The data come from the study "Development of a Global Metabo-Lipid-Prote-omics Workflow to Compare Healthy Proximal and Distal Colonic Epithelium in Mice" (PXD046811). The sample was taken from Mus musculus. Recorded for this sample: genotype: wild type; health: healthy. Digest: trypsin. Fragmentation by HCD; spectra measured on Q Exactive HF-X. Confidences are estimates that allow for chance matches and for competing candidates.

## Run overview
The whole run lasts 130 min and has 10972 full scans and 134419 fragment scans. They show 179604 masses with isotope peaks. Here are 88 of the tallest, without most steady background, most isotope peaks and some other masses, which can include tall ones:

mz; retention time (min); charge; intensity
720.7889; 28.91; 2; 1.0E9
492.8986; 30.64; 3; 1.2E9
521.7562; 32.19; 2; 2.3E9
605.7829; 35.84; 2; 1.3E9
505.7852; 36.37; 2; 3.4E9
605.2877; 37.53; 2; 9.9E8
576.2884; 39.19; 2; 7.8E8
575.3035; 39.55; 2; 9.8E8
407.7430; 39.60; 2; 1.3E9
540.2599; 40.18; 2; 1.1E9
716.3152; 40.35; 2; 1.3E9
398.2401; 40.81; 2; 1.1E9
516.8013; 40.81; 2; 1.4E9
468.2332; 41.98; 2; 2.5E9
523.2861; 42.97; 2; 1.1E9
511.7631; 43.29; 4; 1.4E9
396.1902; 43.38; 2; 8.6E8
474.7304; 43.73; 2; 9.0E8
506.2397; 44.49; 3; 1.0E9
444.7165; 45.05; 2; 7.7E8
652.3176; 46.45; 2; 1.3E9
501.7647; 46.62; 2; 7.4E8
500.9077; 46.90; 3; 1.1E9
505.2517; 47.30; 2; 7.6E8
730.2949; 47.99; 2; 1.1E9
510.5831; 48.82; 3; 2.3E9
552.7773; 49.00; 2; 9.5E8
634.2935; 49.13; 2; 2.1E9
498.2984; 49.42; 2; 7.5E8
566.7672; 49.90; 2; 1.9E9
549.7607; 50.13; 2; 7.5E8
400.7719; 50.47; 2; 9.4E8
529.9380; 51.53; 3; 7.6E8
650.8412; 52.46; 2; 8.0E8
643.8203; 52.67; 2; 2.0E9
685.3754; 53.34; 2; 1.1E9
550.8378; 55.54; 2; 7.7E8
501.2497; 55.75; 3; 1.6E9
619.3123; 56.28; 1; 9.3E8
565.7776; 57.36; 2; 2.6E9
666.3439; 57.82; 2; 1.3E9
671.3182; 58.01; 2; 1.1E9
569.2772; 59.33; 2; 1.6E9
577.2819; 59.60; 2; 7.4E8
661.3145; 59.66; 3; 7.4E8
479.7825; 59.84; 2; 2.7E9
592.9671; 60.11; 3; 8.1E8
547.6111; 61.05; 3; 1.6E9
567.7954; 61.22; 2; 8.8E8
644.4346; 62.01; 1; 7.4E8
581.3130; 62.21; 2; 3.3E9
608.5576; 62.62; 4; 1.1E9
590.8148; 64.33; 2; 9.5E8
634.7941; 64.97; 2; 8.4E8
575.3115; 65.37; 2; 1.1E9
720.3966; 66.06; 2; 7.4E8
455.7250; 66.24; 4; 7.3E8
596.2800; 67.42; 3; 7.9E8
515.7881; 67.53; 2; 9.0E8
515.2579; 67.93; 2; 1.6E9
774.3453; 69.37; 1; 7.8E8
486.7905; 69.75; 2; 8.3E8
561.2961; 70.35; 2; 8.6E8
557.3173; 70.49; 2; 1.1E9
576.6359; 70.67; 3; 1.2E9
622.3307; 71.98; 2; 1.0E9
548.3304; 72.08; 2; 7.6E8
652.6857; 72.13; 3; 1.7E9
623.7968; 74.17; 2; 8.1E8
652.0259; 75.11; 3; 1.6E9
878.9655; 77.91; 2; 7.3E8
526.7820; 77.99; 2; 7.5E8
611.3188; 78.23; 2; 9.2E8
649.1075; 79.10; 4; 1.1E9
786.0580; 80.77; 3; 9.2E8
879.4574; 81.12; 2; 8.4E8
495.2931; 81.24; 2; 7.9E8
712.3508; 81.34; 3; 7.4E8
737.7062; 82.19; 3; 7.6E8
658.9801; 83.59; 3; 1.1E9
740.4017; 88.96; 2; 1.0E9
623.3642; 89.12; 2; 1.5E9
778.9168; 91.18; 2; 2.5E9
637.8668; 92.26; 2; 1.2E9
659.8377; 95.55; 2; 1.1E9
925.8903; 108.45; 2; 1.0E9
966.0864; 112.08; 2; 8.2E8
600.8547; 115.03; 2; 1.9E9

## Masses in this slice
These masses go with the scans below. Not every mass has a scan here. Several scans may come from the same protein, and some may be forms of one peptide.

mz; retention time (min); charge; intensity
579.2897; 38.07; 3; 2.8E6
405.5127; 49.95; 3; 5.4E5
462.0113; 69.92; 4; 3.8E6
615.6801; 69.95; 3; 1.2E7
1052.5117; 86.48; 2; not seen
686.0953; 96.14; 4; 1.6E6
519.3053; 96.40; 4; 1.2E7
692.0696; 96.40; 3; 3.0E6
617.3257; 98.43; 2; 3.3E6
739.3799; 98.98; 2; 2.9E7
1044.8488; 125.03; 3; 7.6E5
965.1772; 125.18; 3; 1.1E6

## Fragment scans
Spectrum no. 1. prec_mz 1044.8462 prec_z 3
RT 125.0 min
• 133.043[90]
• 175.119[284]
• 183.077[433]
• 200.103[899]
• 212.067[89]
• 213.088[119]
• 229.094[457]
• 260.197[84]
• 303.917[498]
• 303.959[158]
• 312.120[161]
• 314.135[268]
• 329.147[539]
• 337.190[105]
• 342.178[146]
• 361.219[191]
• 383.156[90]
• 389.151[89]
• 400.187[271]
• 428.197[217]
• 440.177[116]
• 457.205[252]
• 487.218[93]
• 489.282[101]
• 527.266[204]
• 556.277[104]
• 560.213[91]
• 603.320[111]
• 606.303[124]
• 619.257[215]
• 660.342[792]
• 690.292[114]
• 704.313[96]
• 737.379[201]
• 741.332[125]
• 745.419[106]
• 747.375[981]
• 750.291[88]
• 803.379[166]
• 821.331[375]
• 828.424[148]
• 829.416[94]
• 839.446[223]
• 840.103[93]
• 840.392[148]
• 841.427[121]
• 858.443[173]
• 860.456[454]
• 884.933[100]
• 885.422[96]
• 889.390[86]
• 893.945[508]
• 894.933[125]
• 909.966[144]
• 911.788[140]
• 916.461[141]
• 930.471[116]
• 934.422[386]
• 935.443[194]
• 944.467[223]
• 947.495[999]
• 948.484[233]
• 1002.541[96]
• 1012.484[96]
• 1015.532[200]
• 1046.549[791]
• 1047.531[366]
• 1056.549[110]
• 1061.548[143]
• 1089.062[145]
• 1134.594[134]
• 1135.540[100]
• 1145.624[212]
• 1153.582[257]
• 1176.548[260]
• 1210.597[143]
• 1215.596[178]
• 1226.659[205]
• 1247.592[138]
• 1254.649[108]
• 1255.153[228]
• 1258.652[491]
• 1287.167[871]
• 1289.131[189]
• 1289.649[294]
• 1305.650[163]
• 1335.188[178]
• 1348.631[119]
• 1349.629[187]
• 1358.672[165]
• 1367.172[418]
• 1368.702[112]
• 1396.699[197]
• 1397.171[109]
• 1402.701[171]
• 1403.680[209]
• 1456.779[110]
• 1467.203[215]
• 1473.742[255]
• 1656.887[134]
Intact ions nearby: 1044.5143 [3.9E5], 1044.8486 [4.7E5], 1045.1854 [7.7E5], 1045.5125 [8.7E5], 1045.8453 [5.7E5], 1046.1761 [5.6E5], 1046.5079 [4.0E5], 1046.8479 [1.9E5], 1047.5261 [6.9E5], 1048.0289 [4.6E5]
Peak identities:
260.197	y2 +IK
745.419	y6
1002.541	y8 +EK
1015.532	y18++
1089.062	y19++ +M[+15.9949]
1153.582	y20++ +E
1258.652	y22++ +PL
1287.167	y23++ +G
1367.172	y24++ +C[+57.0215]
1402.701	y25++ +A
1467.203	y26++ +E
200.103	b2 +AQ
329.147	b3 +E
400.187	b4 +A
560.213	b5 +C[+57.0215]
1226.659	y22-CH4SO++
1358.672	y24-NH3++
183.077	b2-NH3
312.120	b3-NH3
383.156	b4-NH3
428.197	int C[+57.0215]GPL
133.043	C(cam) immonium
Best match: AQEAC[+57.0215]GPLEM[+15.9949]DSALSVVQN[+0.9840]LEKDLQEIK
Confidence: 70%
Close rivals: AQEAC[+57.0215]GPLEM[+15.9949]DSALSVVQ[+0.9840]NLEKDLQEIK [15%]
Protein: Talin-1 (Tln1, P26039)

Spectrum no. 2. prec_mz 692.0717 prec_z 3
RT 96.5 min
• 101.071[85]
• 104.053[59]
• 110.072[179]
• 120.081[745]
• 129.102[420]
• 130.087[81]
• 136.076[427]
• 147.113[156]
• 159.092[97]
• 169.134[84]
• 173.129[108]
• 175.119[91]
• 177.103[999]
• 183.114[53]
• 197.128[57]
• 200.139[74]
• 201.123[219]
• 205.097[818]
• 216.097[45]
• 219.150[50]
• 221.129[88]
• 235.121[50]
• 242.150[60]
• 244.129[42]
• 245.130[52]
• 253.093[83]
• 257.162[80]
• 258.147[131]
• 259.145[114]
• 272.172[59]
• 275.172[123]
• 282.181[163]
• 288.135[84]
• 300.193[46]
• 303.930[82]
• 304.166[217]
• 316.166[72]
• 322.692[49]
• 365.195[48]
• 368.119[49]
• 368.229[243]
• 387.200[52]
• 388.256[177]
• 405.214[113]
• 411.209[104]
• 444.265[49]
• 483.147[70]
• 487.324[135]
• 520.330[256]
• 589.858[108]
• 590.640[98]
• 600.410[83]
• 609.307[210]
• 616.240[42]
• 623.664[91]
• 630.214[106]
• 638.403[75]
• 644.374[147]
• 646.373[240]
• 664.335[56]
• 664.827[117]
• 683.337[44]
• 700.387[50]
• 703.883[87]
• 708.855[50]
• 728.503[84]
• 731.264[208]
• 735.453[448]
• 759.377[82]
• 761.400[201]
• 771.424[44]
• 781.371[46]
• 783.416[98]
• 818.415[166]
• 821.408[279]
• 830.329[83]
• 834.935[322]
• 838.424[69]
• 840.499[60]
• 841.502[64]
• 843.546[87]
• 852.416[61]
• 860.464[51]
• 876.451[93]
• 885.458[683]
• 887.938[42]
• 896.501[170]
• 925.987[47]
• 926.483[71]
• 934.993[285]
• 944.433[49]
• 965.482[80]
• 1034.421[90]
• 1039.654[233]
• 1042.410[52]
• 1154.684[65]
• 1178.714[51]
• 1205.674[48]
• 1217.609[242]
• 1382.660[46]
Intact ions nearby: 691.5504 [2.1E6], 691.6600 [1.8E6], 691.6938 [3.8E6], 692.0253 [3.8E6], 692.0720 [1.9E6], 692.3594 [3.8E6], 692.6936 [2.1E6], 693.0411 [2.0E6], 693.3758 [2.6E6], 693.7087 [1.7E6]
Peak identities:
175.119	y1 +R
638.403	y6
735.453	y7 +P
368.229	y7++
1178.714	y11
589.858	y11++
365.195	b4
783.416	b8
896.501	b9 +I
101.071	a2
200.139	a3
110.072	H immonium
120.081	F immonium
Best match: AGVHTFLGIPFAKPPVGPLR
Confidence: 90%
Protein: Acylcarnitine hydrolase (Ces2c, Q91WG0)
Likely also present: IC[+57.0215]HQIEYYFGDFNLPR [z=3] - y2 272.172, y5 646.373, y6 761.400, b6 781.371, y7 818.415, b7 944.433, y8 965.482

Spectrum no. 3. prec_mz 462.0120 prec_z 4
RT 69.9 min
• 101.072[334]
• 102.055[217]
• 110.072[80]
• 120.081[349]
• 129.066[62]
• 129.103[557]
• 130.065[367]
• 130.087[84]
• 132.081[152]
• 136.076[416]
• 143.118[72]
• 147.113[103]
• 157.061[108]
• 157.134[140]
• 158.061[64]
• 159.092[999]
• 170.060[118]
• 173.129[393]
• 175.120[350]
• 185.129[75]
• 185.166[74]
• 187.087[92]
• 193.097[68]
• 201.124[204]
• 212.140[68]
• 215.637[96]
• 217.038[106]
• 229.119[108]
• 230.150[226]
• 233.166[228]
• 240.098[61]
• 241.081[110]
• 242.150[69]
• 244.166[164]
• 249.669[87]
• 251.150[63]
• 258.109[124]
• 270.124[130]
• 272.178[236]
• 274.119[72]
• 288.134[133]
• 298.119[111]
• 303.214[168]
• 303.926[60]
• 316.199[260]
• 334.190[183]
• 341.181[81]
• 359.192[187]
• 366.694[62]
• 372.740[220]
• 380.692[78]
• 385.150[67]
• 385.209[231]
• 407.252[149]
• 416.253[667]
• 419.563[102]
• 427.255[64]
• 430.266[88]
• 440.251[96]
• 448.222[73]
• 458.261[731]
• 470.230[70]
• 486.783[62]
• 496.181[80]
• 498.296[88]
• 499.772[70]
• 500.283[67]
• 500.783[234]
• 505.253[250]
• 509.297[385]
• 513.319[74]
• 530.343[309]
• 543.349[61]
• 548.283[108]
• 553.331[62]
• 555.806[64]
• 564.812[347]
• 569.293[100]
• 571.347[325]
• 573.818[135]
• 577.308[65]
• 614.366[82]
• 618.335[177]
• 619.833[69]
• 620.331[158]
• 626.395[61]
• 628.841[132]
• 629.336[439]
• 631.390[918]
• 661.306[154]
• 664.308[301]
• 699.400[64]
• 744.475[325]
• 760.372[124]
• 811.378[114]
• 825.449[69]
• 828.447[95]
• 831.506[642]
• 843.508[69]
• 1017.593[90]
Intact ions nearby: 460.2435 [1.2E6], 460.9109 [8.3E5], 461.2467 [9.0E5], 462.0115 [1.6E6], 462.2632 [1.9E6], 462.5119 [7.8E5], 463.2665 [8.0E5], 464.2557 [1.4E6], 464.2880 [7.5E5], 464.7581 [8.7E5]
Peak identities:
175.120	y1 +R
303.214	y2 +K
530.343	y4 +NI
631.390	y5 +T
316.199	y5++
744.475	y6 +L
372.740	y6++
831.506	y7 +S
416.253	y7++
1017.593	y8 +W
509.297	y8++
573.818	y9++ +E
230.150	b2 +TK
359.192	b3 +E
458.261	b4 +V
571.347	b5 +I
699.400	b6 +Q
828.447	b7 +E
513.319	y4-NH3
614.366	y5-NH3
407.252	y7-H2O++
500.783	y8-NH3++
564.812	y9-H2O++
628.841	y10-H2O++
629.336	y10-NH3++
212.140	b2-H2O
341.181	b3-H2O
440.251	b4-H2O
553.331	b5-H2O
430.266	a4
543.349	a5
173.129	int SL-CO
201.124	int SL
229.119	int EV
240.098	int QE-H2O
242.150	int IQ
258.109	int QE
274.119	int WS
101.072	Q immonium
102.055	E immonium
159.092	W immonium
Best match: TKEVIQEWSLTNIKR
Confidence: 99%
Protein: Talin-1 (Tln1, P26039)

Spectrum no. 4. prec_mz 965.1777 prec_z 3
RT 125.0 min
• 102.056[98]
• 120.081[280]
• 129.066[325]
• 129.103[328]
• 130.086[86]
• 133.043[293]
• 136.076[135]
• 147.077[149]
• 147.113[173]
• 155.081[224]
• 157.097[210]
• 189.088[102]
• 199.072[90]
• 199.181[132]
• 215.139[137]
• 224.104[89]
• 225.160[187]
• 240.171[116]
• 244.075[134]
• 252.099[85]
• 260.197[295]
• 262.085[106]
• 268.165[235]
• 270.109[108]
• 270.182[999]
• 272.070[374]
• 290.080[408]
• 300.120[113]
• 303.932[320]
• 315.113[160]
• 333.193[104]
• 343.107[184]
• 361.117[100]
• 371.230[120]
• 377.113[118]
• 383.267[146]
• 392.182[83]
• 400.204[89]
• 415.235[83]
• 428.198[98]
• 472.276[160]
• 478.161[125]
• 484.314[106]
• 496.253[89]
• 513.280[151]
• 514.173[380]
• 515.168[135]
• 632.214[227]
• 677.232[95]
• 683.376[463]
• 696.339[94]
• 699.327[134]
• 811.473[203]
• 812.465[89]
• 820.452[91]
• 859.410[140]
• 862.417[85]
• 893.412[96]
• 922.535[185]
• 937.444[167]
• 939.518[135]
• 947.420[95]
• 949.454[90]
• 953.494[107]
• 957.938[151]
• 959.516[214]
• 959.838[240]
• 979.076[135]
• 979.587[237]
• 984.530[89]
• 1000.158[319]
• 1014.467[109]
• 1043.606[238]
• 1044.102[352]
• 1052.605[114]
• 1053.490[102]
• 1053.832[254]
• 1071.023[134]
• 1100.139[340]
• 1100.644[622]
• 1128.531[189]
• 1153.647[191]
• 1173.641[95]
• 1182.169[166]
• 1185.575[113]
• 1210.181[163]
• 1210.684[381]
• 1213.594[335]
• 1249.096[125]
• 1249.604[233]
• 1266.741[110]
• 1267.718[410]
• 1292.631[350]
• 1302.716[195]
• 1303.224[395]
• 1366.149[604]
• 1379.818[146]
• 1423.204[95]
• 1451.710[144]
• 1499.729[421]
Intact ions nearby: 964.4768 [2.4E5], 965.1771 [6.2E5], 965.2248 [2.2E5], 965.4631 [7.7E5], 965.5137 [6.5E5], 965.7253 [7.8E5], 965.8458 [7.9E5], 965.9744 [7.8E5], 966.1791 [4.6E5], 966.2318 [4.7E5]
Peak identities:
147.113	y1 +K
260.197	y2 +L
472.276	y4 +PD
683.376	y6 +PN
811.473	y7 +K
939.518	y8 +Q
1052.605	y9 +L
1153.647	y10 +T
1266.741	y11 +L
1379.818	y12 +L
922.535	y16++
979.076	y17++ +L
1043.606	y18++ +E
1100.139	y19++ +L
1210.181	y21++ +GY
1302.716	y23++ +AN
290.080	b2 +EC[+57.0215]
361.117	b3 +A
129.103	y1-H2O
130.086	y1-NH3
272.070	b2-H2O
343.107	b3-H2O
514.173	b5-H2O
677.232	b6-H2O
862.417	b15-NH3++
102.056	a1
262.085	a2
959.516	precursor-NH3+++
133.043	C(cam) immonium
136.076	Y immonium
1044.102	y18++ M+1
1100.644	y19++ M+1
1210.684	y21++ M+1
1303.224	y23++ M+1
Best match: EC[+57.0215]ANGYLELLDHVLLTLQKPNPDLK
Confidence: 99%
Protein: Talin-1 (Tln1, P26039)

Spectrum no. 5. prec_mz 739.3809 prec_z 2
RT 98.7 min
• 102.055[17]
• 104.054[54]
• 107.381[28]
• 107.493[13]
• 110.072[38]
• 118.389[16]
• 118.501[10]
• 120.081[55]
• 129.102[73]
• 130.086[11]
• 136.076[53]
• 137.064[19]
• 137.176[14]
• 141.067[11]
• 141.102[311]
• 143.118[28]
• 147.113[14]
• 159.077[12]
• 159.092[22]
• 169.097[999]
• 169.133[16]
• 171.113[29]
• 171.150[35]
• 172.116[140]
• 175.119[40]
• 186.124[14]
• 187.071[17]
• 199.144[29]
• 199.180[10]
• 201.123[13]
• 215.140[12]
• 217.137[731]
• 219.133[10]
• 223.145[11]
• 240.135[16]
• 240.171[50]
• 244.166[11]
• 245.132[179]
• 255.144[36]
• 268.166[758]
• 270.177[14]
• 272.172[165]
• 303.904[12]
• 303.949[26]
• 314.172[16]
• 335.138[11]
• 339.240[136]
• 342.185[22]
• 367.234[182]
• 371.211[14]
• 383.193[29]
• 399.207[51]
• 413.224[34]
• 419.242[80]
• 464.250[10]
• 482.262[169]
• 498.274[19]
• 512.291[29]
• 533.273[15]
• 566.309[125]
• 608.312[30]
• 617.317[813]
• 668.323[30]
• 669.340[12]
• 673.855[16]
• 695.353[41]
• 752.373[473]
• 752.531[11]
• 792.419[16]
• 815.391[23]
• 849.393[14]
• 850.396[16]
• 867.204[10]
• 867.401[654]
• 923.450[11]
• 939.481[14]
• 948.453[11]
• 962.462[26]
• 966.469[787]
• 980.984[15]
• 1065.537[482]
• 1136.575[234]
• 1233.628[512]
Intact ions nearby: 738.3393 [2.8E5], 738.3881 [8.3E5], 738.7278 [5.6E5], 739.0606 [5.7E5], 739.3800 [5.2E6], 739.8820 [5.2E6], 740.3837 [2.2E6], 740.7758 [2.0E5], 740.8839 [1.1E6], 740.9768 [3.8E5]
Peak identities:
175.119	y1 +R
272.172	y2 +P
419.242	y3 +F
566.309	y4 +F
695.353	y5 +E
752.373	y6 +G
867.401	y7 +D
966.469	y8 +V
1065.537	y9 +V
533.273	y9++
1136.575	y10 +A
1233.628	y11 +P
617.317	y11++
673.855	y12++ +I
245.132	b2 +MI
342.185	b3 +P
413.224	b4 +A
512.291	b5 +V
255.144	y2-NH3
849.393	y7-H2O
948.453	y8-H2O
608.312	y11-H2O++
217.137	a2
141.102	int PA-CO
143.118	int AV-CO
159.077	int GE-CO
169.097	int PA
171.113	int AV
171.150	int VV-CO
187.071	int GE
199.144	int VV
268.166	int PAV
314.172	int VVD
367.234	int PAVV
482.262	int PAVVD
102.055	E immonium
104.054	M immonium
120.081	F immonium
Best match: MIPAVVDGEFFPR
Confidence: 99%
Protein: Acylcarnitine hydrolase (Ces2c, Q91WG0)

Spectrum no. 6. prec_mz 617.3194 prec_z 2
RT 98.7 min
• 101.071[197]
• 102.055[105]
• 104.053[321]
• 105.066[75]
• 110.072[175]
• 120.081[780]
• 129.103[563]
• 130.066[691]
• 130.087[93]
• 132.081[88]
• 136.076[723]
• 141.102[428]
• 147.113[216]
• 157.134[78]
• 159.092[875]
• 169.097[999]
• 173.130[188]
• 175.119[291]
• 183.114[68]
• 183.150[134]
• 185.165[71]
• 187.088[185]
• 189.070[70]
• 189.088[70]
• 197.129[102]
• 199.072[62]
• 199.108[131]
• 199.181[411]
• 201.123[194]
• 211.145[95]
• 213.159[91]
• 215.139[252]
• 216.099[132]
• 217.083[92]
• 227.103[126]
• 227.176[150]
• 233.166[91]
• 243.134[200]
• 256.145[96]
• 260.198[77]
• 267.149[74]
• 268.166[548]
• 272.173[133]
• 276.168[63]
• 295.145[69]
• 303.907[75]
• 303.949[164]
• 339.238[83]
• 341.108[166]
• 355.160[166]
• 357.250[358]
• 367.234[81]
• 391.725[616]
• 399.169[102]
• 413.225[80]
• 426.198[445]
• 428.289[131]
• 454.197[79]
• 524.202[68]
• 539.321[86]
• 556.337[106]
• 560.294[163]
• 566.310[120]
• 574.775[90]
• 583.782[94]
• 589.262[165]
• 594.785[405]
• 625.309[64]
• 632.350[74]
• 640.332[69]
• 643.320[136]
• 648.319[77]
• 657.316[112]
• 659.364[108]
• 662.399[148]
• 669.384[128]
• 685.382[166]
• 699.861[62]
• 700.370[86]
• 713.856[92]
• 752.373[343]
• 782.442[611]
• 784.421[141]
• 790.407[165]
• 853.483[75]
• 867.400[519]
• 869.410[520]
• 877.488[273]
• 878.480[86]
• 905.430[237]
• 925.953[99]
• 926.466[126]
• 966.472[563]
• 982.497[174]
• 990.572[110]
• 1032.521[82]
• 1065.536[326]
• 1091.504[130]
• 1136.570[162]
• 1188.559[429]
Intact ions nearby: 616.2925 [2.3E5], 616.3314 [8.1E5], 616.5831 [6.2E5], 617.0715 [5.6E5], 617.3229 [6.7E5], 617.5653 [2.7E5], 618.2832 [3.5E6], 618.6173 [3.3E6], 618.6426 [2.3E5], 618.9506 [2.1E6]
Against scan 5, this peptide measures about 244.12 Da lighter. The peaks in common include scan 5's y1, y2, y4, y6, y7, y8, y9 and y10. Moved by the same mass: that scan's b4 to 169.097 (b2 here), b5 to 268.166 (b3 here).
Peak identities:
175.119	y1 +R
272.173	y2 +P
566.310	y4 +FF
752.373	y6 +GE
867.400	y7 +D
966.472	y8 +V
1065.536	y9 +V
1136.570	y10 +A
169.097	b2 +PA
268.166	b3 +V
367.234	b4 +V
141.102	a2
339.238	a4
102.055	E immonium
120.081	F immonium
Best match: PAVVDGEFFPR
Confidence: 99%
Protein: Acylcarnitine hydrolase (Ces2c, Q91WG0)

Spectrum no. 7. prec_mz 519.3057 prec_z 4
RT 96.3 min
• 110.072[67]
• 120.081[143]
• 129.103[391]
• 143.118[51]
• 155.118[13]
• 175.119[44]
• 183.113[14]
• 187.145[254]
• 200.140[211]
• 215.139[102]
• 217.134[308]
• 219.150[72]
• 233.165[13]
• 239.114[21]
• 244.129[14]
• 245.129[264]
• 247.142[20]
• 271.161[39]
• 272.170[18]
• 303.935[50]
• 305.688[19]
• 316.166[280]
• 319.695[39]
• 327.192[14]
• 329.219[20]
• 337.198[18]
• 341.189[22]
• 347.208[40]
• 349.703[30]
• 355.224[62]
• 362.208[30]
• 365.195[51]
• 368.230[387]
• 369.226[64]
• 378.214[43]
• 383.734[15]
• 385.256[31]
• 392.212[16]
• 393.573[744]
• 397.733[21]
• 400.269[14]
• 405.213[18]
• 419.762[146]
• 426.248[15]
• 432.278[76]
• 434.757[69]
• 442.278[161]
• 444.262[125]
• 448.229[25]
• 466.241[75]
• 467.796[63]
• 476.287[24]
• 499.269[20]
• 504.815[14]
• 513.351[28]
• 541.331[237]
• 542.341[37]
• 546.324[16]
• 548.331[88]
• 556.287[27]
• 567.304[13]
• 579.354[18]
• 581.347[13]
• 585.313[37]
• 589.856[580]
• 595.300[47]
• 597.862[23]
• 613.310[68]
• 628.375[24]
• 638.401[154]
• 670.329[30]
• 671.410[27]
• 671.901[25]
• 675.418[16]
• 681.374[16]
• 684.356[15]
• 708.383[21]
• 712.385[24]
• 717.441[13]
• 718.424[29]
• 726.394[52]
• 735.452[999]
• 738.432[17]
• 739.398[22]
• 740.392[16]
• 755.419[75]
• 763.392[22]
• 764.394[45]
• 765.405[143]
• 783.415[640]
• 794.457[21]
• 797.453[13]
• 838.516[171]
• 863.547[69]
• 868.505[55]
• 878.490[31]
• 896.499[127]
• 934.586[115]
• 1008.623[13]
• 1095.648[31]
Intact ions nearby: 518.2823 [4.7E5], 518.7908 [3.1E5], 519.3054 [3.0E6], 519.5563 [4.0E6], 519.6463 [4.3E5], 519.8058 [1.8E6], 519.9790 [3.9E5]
The same neutral mass as scan 2, in a different charge state and at about the same time. The peaks in common include that scan's b4, b8, b9, y1, y6, y7, y7++ and y11++.
Peak identities:
175.119	y1 +R
385.256	y3 +PL
442.278	y4 +G
638.401	y6 +PV
735.452	y7 +P
368.230	y7++
863.547	y8 +K
432.278	y8++
934.586	y9 +A
467.796	y9++
541.331	y10++ +F
589.856	y11++ +P
393.573	y11+++
365.195	b4
466.241	b5 +T
613.310	b6 +F
726.394	b7 +L
783.415	b8 +G
392.212	b8++
896.499	b9 +I
718.424	y7-NH3
581.347	y11-NH3++
448.229	b5-H2O
595.300	b6-H2O
708.383	b7-H2O
765.405	b8-H2O
878.490	b9-H2O
200.140	a3
337.198	a4
585.313	a6
755.419	a8
868.505	a9
217.134	int PF-CO
239.114	int HT
245.129	int PF
316.166	int PFA
347.208	int FAK
362.208	int TFL
444.262	int PFAK
499.269	int HTFL
110.072	H immonium
120.081	F immonium
Best match: AGVHTFLGIPFAKPPVGPLR
Confidence: 99%
Protein: Acylcarnitine hydrolase (Ces2c, Q91WG0)

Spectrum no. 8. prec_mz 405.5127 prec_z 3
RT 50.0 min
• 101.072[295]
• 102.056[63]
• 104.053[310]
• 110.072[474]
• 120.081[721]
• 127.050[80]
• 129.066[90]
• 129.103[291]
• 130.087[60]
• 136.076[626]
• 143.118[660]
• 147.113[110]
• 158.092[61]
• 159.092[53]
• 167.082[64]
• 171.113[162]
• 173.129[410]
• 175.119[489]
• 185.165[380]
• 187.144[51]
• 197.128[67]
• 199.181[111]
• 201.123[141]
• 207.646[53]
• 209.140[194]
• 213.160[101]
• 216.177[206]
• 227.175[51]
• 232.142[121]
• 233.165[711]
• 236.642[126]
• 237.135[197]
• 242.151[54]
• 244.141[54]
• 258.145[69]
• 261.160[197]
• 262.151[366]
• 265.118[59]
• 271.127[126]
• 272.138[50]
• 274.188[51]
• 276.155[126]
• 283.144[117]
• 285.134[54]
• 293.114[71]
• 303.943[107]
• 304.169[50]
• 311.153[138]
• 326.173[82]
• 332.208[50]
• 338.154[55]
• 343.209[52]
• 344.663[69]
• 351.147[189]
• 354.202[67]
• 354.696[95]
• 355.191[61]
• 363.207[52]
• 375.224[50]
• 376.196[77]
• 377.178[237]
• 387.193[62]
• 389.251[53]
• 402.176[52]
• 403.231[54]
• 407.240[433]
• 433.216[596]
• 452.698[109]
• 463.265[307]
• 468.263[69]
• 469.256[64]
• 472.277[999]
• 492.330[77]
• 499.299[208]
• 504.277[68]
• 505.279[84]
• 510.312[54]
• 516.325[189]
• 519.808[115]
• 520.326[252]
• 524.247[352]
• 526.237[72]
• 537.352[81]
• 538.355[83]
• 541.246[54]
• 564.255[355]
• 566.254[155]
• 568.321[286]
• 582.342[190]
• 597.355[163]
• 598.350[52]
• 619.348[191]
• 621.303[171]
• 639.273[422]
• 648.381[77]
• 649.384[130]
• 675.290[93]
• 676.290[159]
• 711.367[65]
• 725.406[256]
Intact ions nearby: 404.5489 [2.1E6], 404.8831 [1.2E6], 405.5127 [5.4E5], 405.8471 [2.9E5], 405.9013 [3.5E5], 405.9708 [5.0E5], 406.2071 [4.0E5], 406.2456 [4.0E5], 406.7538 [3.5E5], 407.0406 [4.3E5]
Peak identities:
175.119	y1 +R
232.142	y2 +G
541.246	y5 +HGN[+0.9840]
271.127	y5++
344.663	y6++ +F
402.176	y7++ +D
452.698	y8++ +T
526.237	y9++ +F
158.092	y1-NH3
283.144	a2
110.072	H immonium
120.081	F immonium
136.076	Y immonium
Best match: YFTDFHGN[+0.9840]GR
Confidence: 80%
Protein: Chloride channel accessory 3B (Clca3b, E9PUL3), if the peptide is right

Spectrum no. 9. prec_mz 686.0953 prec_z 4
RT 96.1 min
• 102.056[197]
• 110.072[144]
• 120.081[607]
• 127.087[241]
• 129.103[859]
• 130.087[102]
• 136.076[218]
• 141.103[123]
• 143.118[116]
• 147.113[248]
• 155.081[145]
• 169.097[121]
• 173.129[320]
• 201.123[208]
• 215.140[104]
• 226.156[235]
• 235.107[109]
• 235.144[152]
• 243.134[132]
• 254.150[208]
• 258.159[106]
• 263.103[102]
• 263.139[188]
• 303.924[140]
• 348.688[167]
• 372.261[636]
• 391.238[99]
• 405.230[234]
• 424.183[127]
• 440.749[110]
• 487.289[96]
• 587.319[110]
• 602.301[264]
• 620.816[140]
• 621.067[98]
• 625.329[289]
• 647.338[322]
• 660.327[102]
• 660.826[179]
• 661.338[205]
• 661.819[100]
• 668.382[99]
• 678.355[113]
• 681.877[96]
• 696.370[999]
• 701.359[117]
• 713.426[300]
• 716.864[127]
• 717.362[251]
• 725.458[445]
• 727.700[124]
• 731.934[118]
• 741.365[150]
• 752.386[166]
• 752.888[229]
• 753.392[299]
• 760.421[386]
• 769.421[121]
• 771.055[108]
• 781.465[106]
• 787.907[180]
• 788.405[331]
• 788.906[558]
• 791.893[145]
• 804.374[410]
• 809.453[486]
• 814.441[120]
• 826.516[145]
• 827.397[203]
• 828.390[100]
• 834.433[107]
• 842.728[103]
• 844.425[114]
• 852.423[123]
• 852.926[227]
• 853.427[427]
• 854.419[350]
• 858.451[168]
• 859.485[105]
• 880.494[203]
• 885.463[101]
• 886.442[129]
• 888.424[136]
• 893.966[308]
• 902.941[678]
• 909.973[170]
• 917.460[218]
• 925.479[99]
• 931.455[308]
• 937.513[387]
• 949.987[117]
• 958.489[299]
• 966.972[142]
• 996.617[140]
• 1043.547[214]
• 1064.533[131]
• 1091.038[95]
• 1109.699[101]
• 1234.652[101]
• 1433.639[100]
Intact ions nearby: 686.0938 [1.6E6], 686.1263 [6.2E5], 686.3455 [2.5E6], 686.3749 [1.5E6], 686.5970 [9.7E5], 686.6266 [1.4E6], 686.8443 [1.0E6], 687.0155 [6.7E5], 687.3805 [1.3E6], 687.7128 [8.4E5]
Peak identities:
147.113	y1 +K
372.261	y3 +PK
487.289	y4 +D
804.374	y7 +SDD
917.460	y8 +L
1064.533	y9 +F
854.419	y15++
902.941	y16++ +P
602.301	y16+++
931.455	y17++ +G
966.972	y18++ +A
625.329	b5
696.370	b6 +A
348.688	b6++
809.453	b7 +L
405.230	b7++
880.494	b8 +A
440.749	b8++
937.513	b9 +G
129.103	y1-H2O
130.087	y1-NH3
235.144	y4-H2O++
678.355	b6-H2O
102.056	a1
258.159	a2
424.183	int PPND
120.081	F immonium
Best match: ERIPEALAGPPNDFGLFLSDDDPKK
Confidence: 90%
Protein: Talin-1 (Tln1, P26039)

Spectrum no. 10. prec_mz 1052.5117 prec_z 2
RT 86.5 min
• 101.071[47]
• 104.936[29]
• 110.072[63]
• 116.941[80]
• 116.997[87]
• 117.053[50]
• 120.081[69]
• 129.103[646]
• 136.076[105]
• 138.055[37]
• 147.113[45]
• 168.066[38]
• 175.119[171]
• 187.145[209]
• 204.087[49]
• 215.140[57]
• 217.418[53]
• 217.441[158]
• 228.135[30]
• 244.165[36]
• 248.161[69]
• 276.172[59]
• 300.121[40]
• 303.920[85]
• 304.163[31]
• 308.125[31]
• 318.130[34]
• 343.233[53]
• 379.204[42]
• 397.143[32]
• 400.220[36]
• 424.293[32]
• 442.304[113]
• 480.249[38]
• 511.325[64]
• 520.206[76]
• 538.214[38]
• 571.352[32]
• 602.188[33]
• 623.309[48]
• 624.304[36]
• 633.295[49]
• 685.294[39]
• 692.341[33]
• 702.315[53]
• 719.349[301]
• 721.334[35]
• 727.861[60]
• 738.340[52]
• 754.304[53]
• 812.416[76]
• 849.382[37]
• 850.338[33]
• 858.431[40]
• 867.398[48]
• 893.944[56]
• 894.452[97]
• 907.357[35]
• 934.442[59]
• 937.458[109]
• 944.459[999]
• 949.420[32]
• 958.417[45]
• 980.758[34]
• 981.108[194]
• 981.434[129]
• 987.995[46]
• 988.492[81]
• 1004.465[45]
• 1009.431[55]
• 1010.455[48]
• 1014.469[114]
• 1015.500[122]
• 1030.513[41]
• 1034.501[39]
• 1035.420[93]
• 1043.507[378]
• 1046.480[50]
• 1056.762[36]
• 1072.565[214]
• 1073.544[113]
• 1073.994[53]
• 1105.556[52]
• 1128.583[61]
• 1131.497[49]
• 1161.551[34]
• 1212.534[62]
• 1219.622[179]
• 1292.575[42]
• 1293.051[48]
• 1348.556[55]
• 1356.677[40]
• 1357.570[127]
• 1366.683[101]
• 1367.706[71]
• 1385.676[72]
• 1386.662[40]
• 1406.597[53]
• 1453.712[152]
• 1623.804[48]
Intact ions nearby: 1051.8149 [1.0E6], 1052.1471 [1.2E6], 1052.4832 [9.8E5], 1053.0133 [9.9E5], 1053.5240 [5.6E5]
Peak identities:
175.119	y1 +R
304.163	y2 +E
719.349	y6
944.459	y8 +PQ
1072.565	y9 +K
1219.622	y10 +F
1366.683	y11 +F
1453.712	y12 +S
1623.804	y14 +GL
812.416	y14++
893.944	y15++ +Y
937.458	y16++ +S
987.995	y17++ +T
318.130	b3 +ETS
538.214	b5 +YG
738.340	b7 +LS
1385.676	b12
702.315	y6-NH3
300.121	b3-H2O
520.206	b5-H2O
633.295	b6-H2O
867.398	b8-H2O
1014.469	b9-H2O
1043.507	precursor-H2O++
276.172	int FK
308.125	int SYG
101.071	Q immonium
120.081	F immonium
136.076	Y immonium
894.452	y15++ M+1
988.492	y17++ M+1
Best match: ETSYGLSFFKPQPGNFER
Confidence: 99%
Protein: Sorting and assembly machinery component 50 homolog (Samm50, Q8BGH2)

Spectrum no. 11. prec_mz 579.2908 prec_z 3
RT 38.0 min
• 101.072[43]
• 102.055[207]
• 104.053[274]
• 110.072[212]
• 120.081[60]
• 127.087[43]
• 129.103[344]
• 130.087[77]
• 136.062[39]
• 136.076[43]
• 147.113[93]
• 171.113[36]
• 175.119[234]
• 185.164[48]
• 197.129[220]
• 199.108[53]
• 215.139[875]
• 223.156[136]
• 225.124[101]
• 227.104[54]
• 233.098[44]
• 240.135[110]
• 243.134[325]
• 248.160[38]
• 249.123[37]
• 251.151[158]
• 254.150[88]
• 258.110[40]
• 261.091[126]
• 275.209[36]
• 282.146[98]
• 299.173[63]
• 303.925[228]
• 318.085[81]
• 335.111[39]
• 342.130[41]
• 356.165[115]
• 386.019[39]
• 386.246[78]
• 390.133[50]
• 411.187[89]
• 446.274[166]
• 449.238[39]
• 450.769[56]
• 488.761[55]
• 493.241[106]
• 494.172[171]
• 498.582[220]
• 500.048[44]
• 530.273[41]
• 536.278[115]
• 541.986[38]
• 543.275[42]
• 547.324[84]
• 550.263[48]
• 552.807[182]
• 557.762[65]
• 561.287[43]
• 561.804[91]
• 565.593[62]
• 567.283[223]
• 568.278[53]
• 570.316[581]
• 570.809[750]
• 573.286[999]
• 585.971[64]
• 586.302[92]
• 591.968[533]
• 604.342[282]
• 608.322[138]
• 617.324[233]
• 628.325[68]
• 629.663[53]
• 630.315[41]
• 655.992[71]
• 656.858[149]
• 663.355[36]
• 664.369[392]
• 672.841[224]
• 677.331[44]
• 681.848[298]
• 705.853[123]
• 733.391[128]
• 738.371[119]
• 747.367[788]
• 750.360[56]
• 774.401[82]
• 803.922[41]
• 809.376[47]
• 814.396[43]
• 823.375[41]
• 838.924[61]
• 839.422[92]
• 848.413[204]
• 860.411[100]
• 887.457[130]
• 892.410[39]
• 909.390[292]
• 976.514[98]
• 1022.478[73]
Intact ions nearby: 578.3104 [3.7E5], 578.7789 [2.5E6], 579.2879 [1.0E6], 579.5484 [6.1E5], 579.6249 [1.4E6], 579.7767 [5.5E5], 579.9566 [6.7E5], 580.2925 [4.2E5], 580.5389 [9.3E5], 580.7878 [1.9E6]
Peak identities:
175.119	y1 +R
446.274	y4 +GTL
547.324	y5 +T
604.342	y6 +G
733.391	y7 +E
848.413	y8 +D
976.514	y9 +K
488.761	y9++
552.807	y10++ +K
617.324	y11++ +E
681.848	y12++ +E
747.367	y13++ +M
498.582	y13+++
803.922	y14++ +L
536.278	y14+++
243.134	b2 +EL
608.322	y11-H2O++
672.841	y12-H2O++
738.371	y13-H2O++
225.124	b2-H2O
356.165	b3-H2O
493.241	b8-H2O++
557.762	b9-H2O++
102.055	a1
215.139	a2
573.286	precursor-H2O+++
233.098	int ME-CO
261.091	int ME
390.133	int MEE
104.053	M immonium
Best match: ELMEEKKDEGTGTLR
Confidence: 99%
Protein: Talin-1 (Tln1, P26039)

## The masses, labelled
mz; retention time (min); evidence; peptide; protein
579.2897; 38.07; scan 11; ELMEEKKDEGTGTLR; Tln1
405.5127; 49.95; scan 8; YFTDFHGN[+0.9840]GR (uncertain); Clca3b, if the peptide is right
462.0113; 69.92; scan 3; TKEVIQEWSLTNIKR; Tln1
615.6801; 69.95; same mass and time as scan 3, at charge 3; TKEVIQEWSLTNIKR; Tln1
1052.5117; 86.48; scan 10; ETSYGLSFFKPQPGNFER; Samm50
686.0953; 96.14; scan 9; ERIPEALAGPPNDFGLFLSDDDPKK; Tln1
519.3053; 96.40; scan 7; AGVHTFLGIPFAKPPVGPLR; Ces2c
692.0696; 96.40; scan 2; AGVHTFLGIPFAKPPVGPLR; Ces2c
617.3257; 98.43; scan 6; PAVVDGEFFPR; Ces2c
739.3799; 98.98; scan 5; MIPAVVDGEFFPR; Ces2c
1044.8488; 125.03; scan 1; AQEAC[+57.0215]GPLEM[+15.9949]DSALSVVQN[+0.9840]LEKDLQEIK (site uncertain); Tln1
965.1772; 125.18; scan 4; EC[+57.0215]ANGYLELLDHVLLTLQKPNPDLK; Tln1

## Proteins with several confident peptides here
- Scans 1, 3, 4, 9 and 11: 5 peptides of Talin-1 (Tln1, P26039). These scans cover residues 34-58, 132-146, 344-358, 1041-1068 and 2242-2266 of its 2541 residues.
- Scans 2, 5, 6 and 7: 3 peptides of Acylcarnitine hydrolase (Ces2c, Q91WG0). These scans cover residues 55-74 and 311-323 of its 561 residues.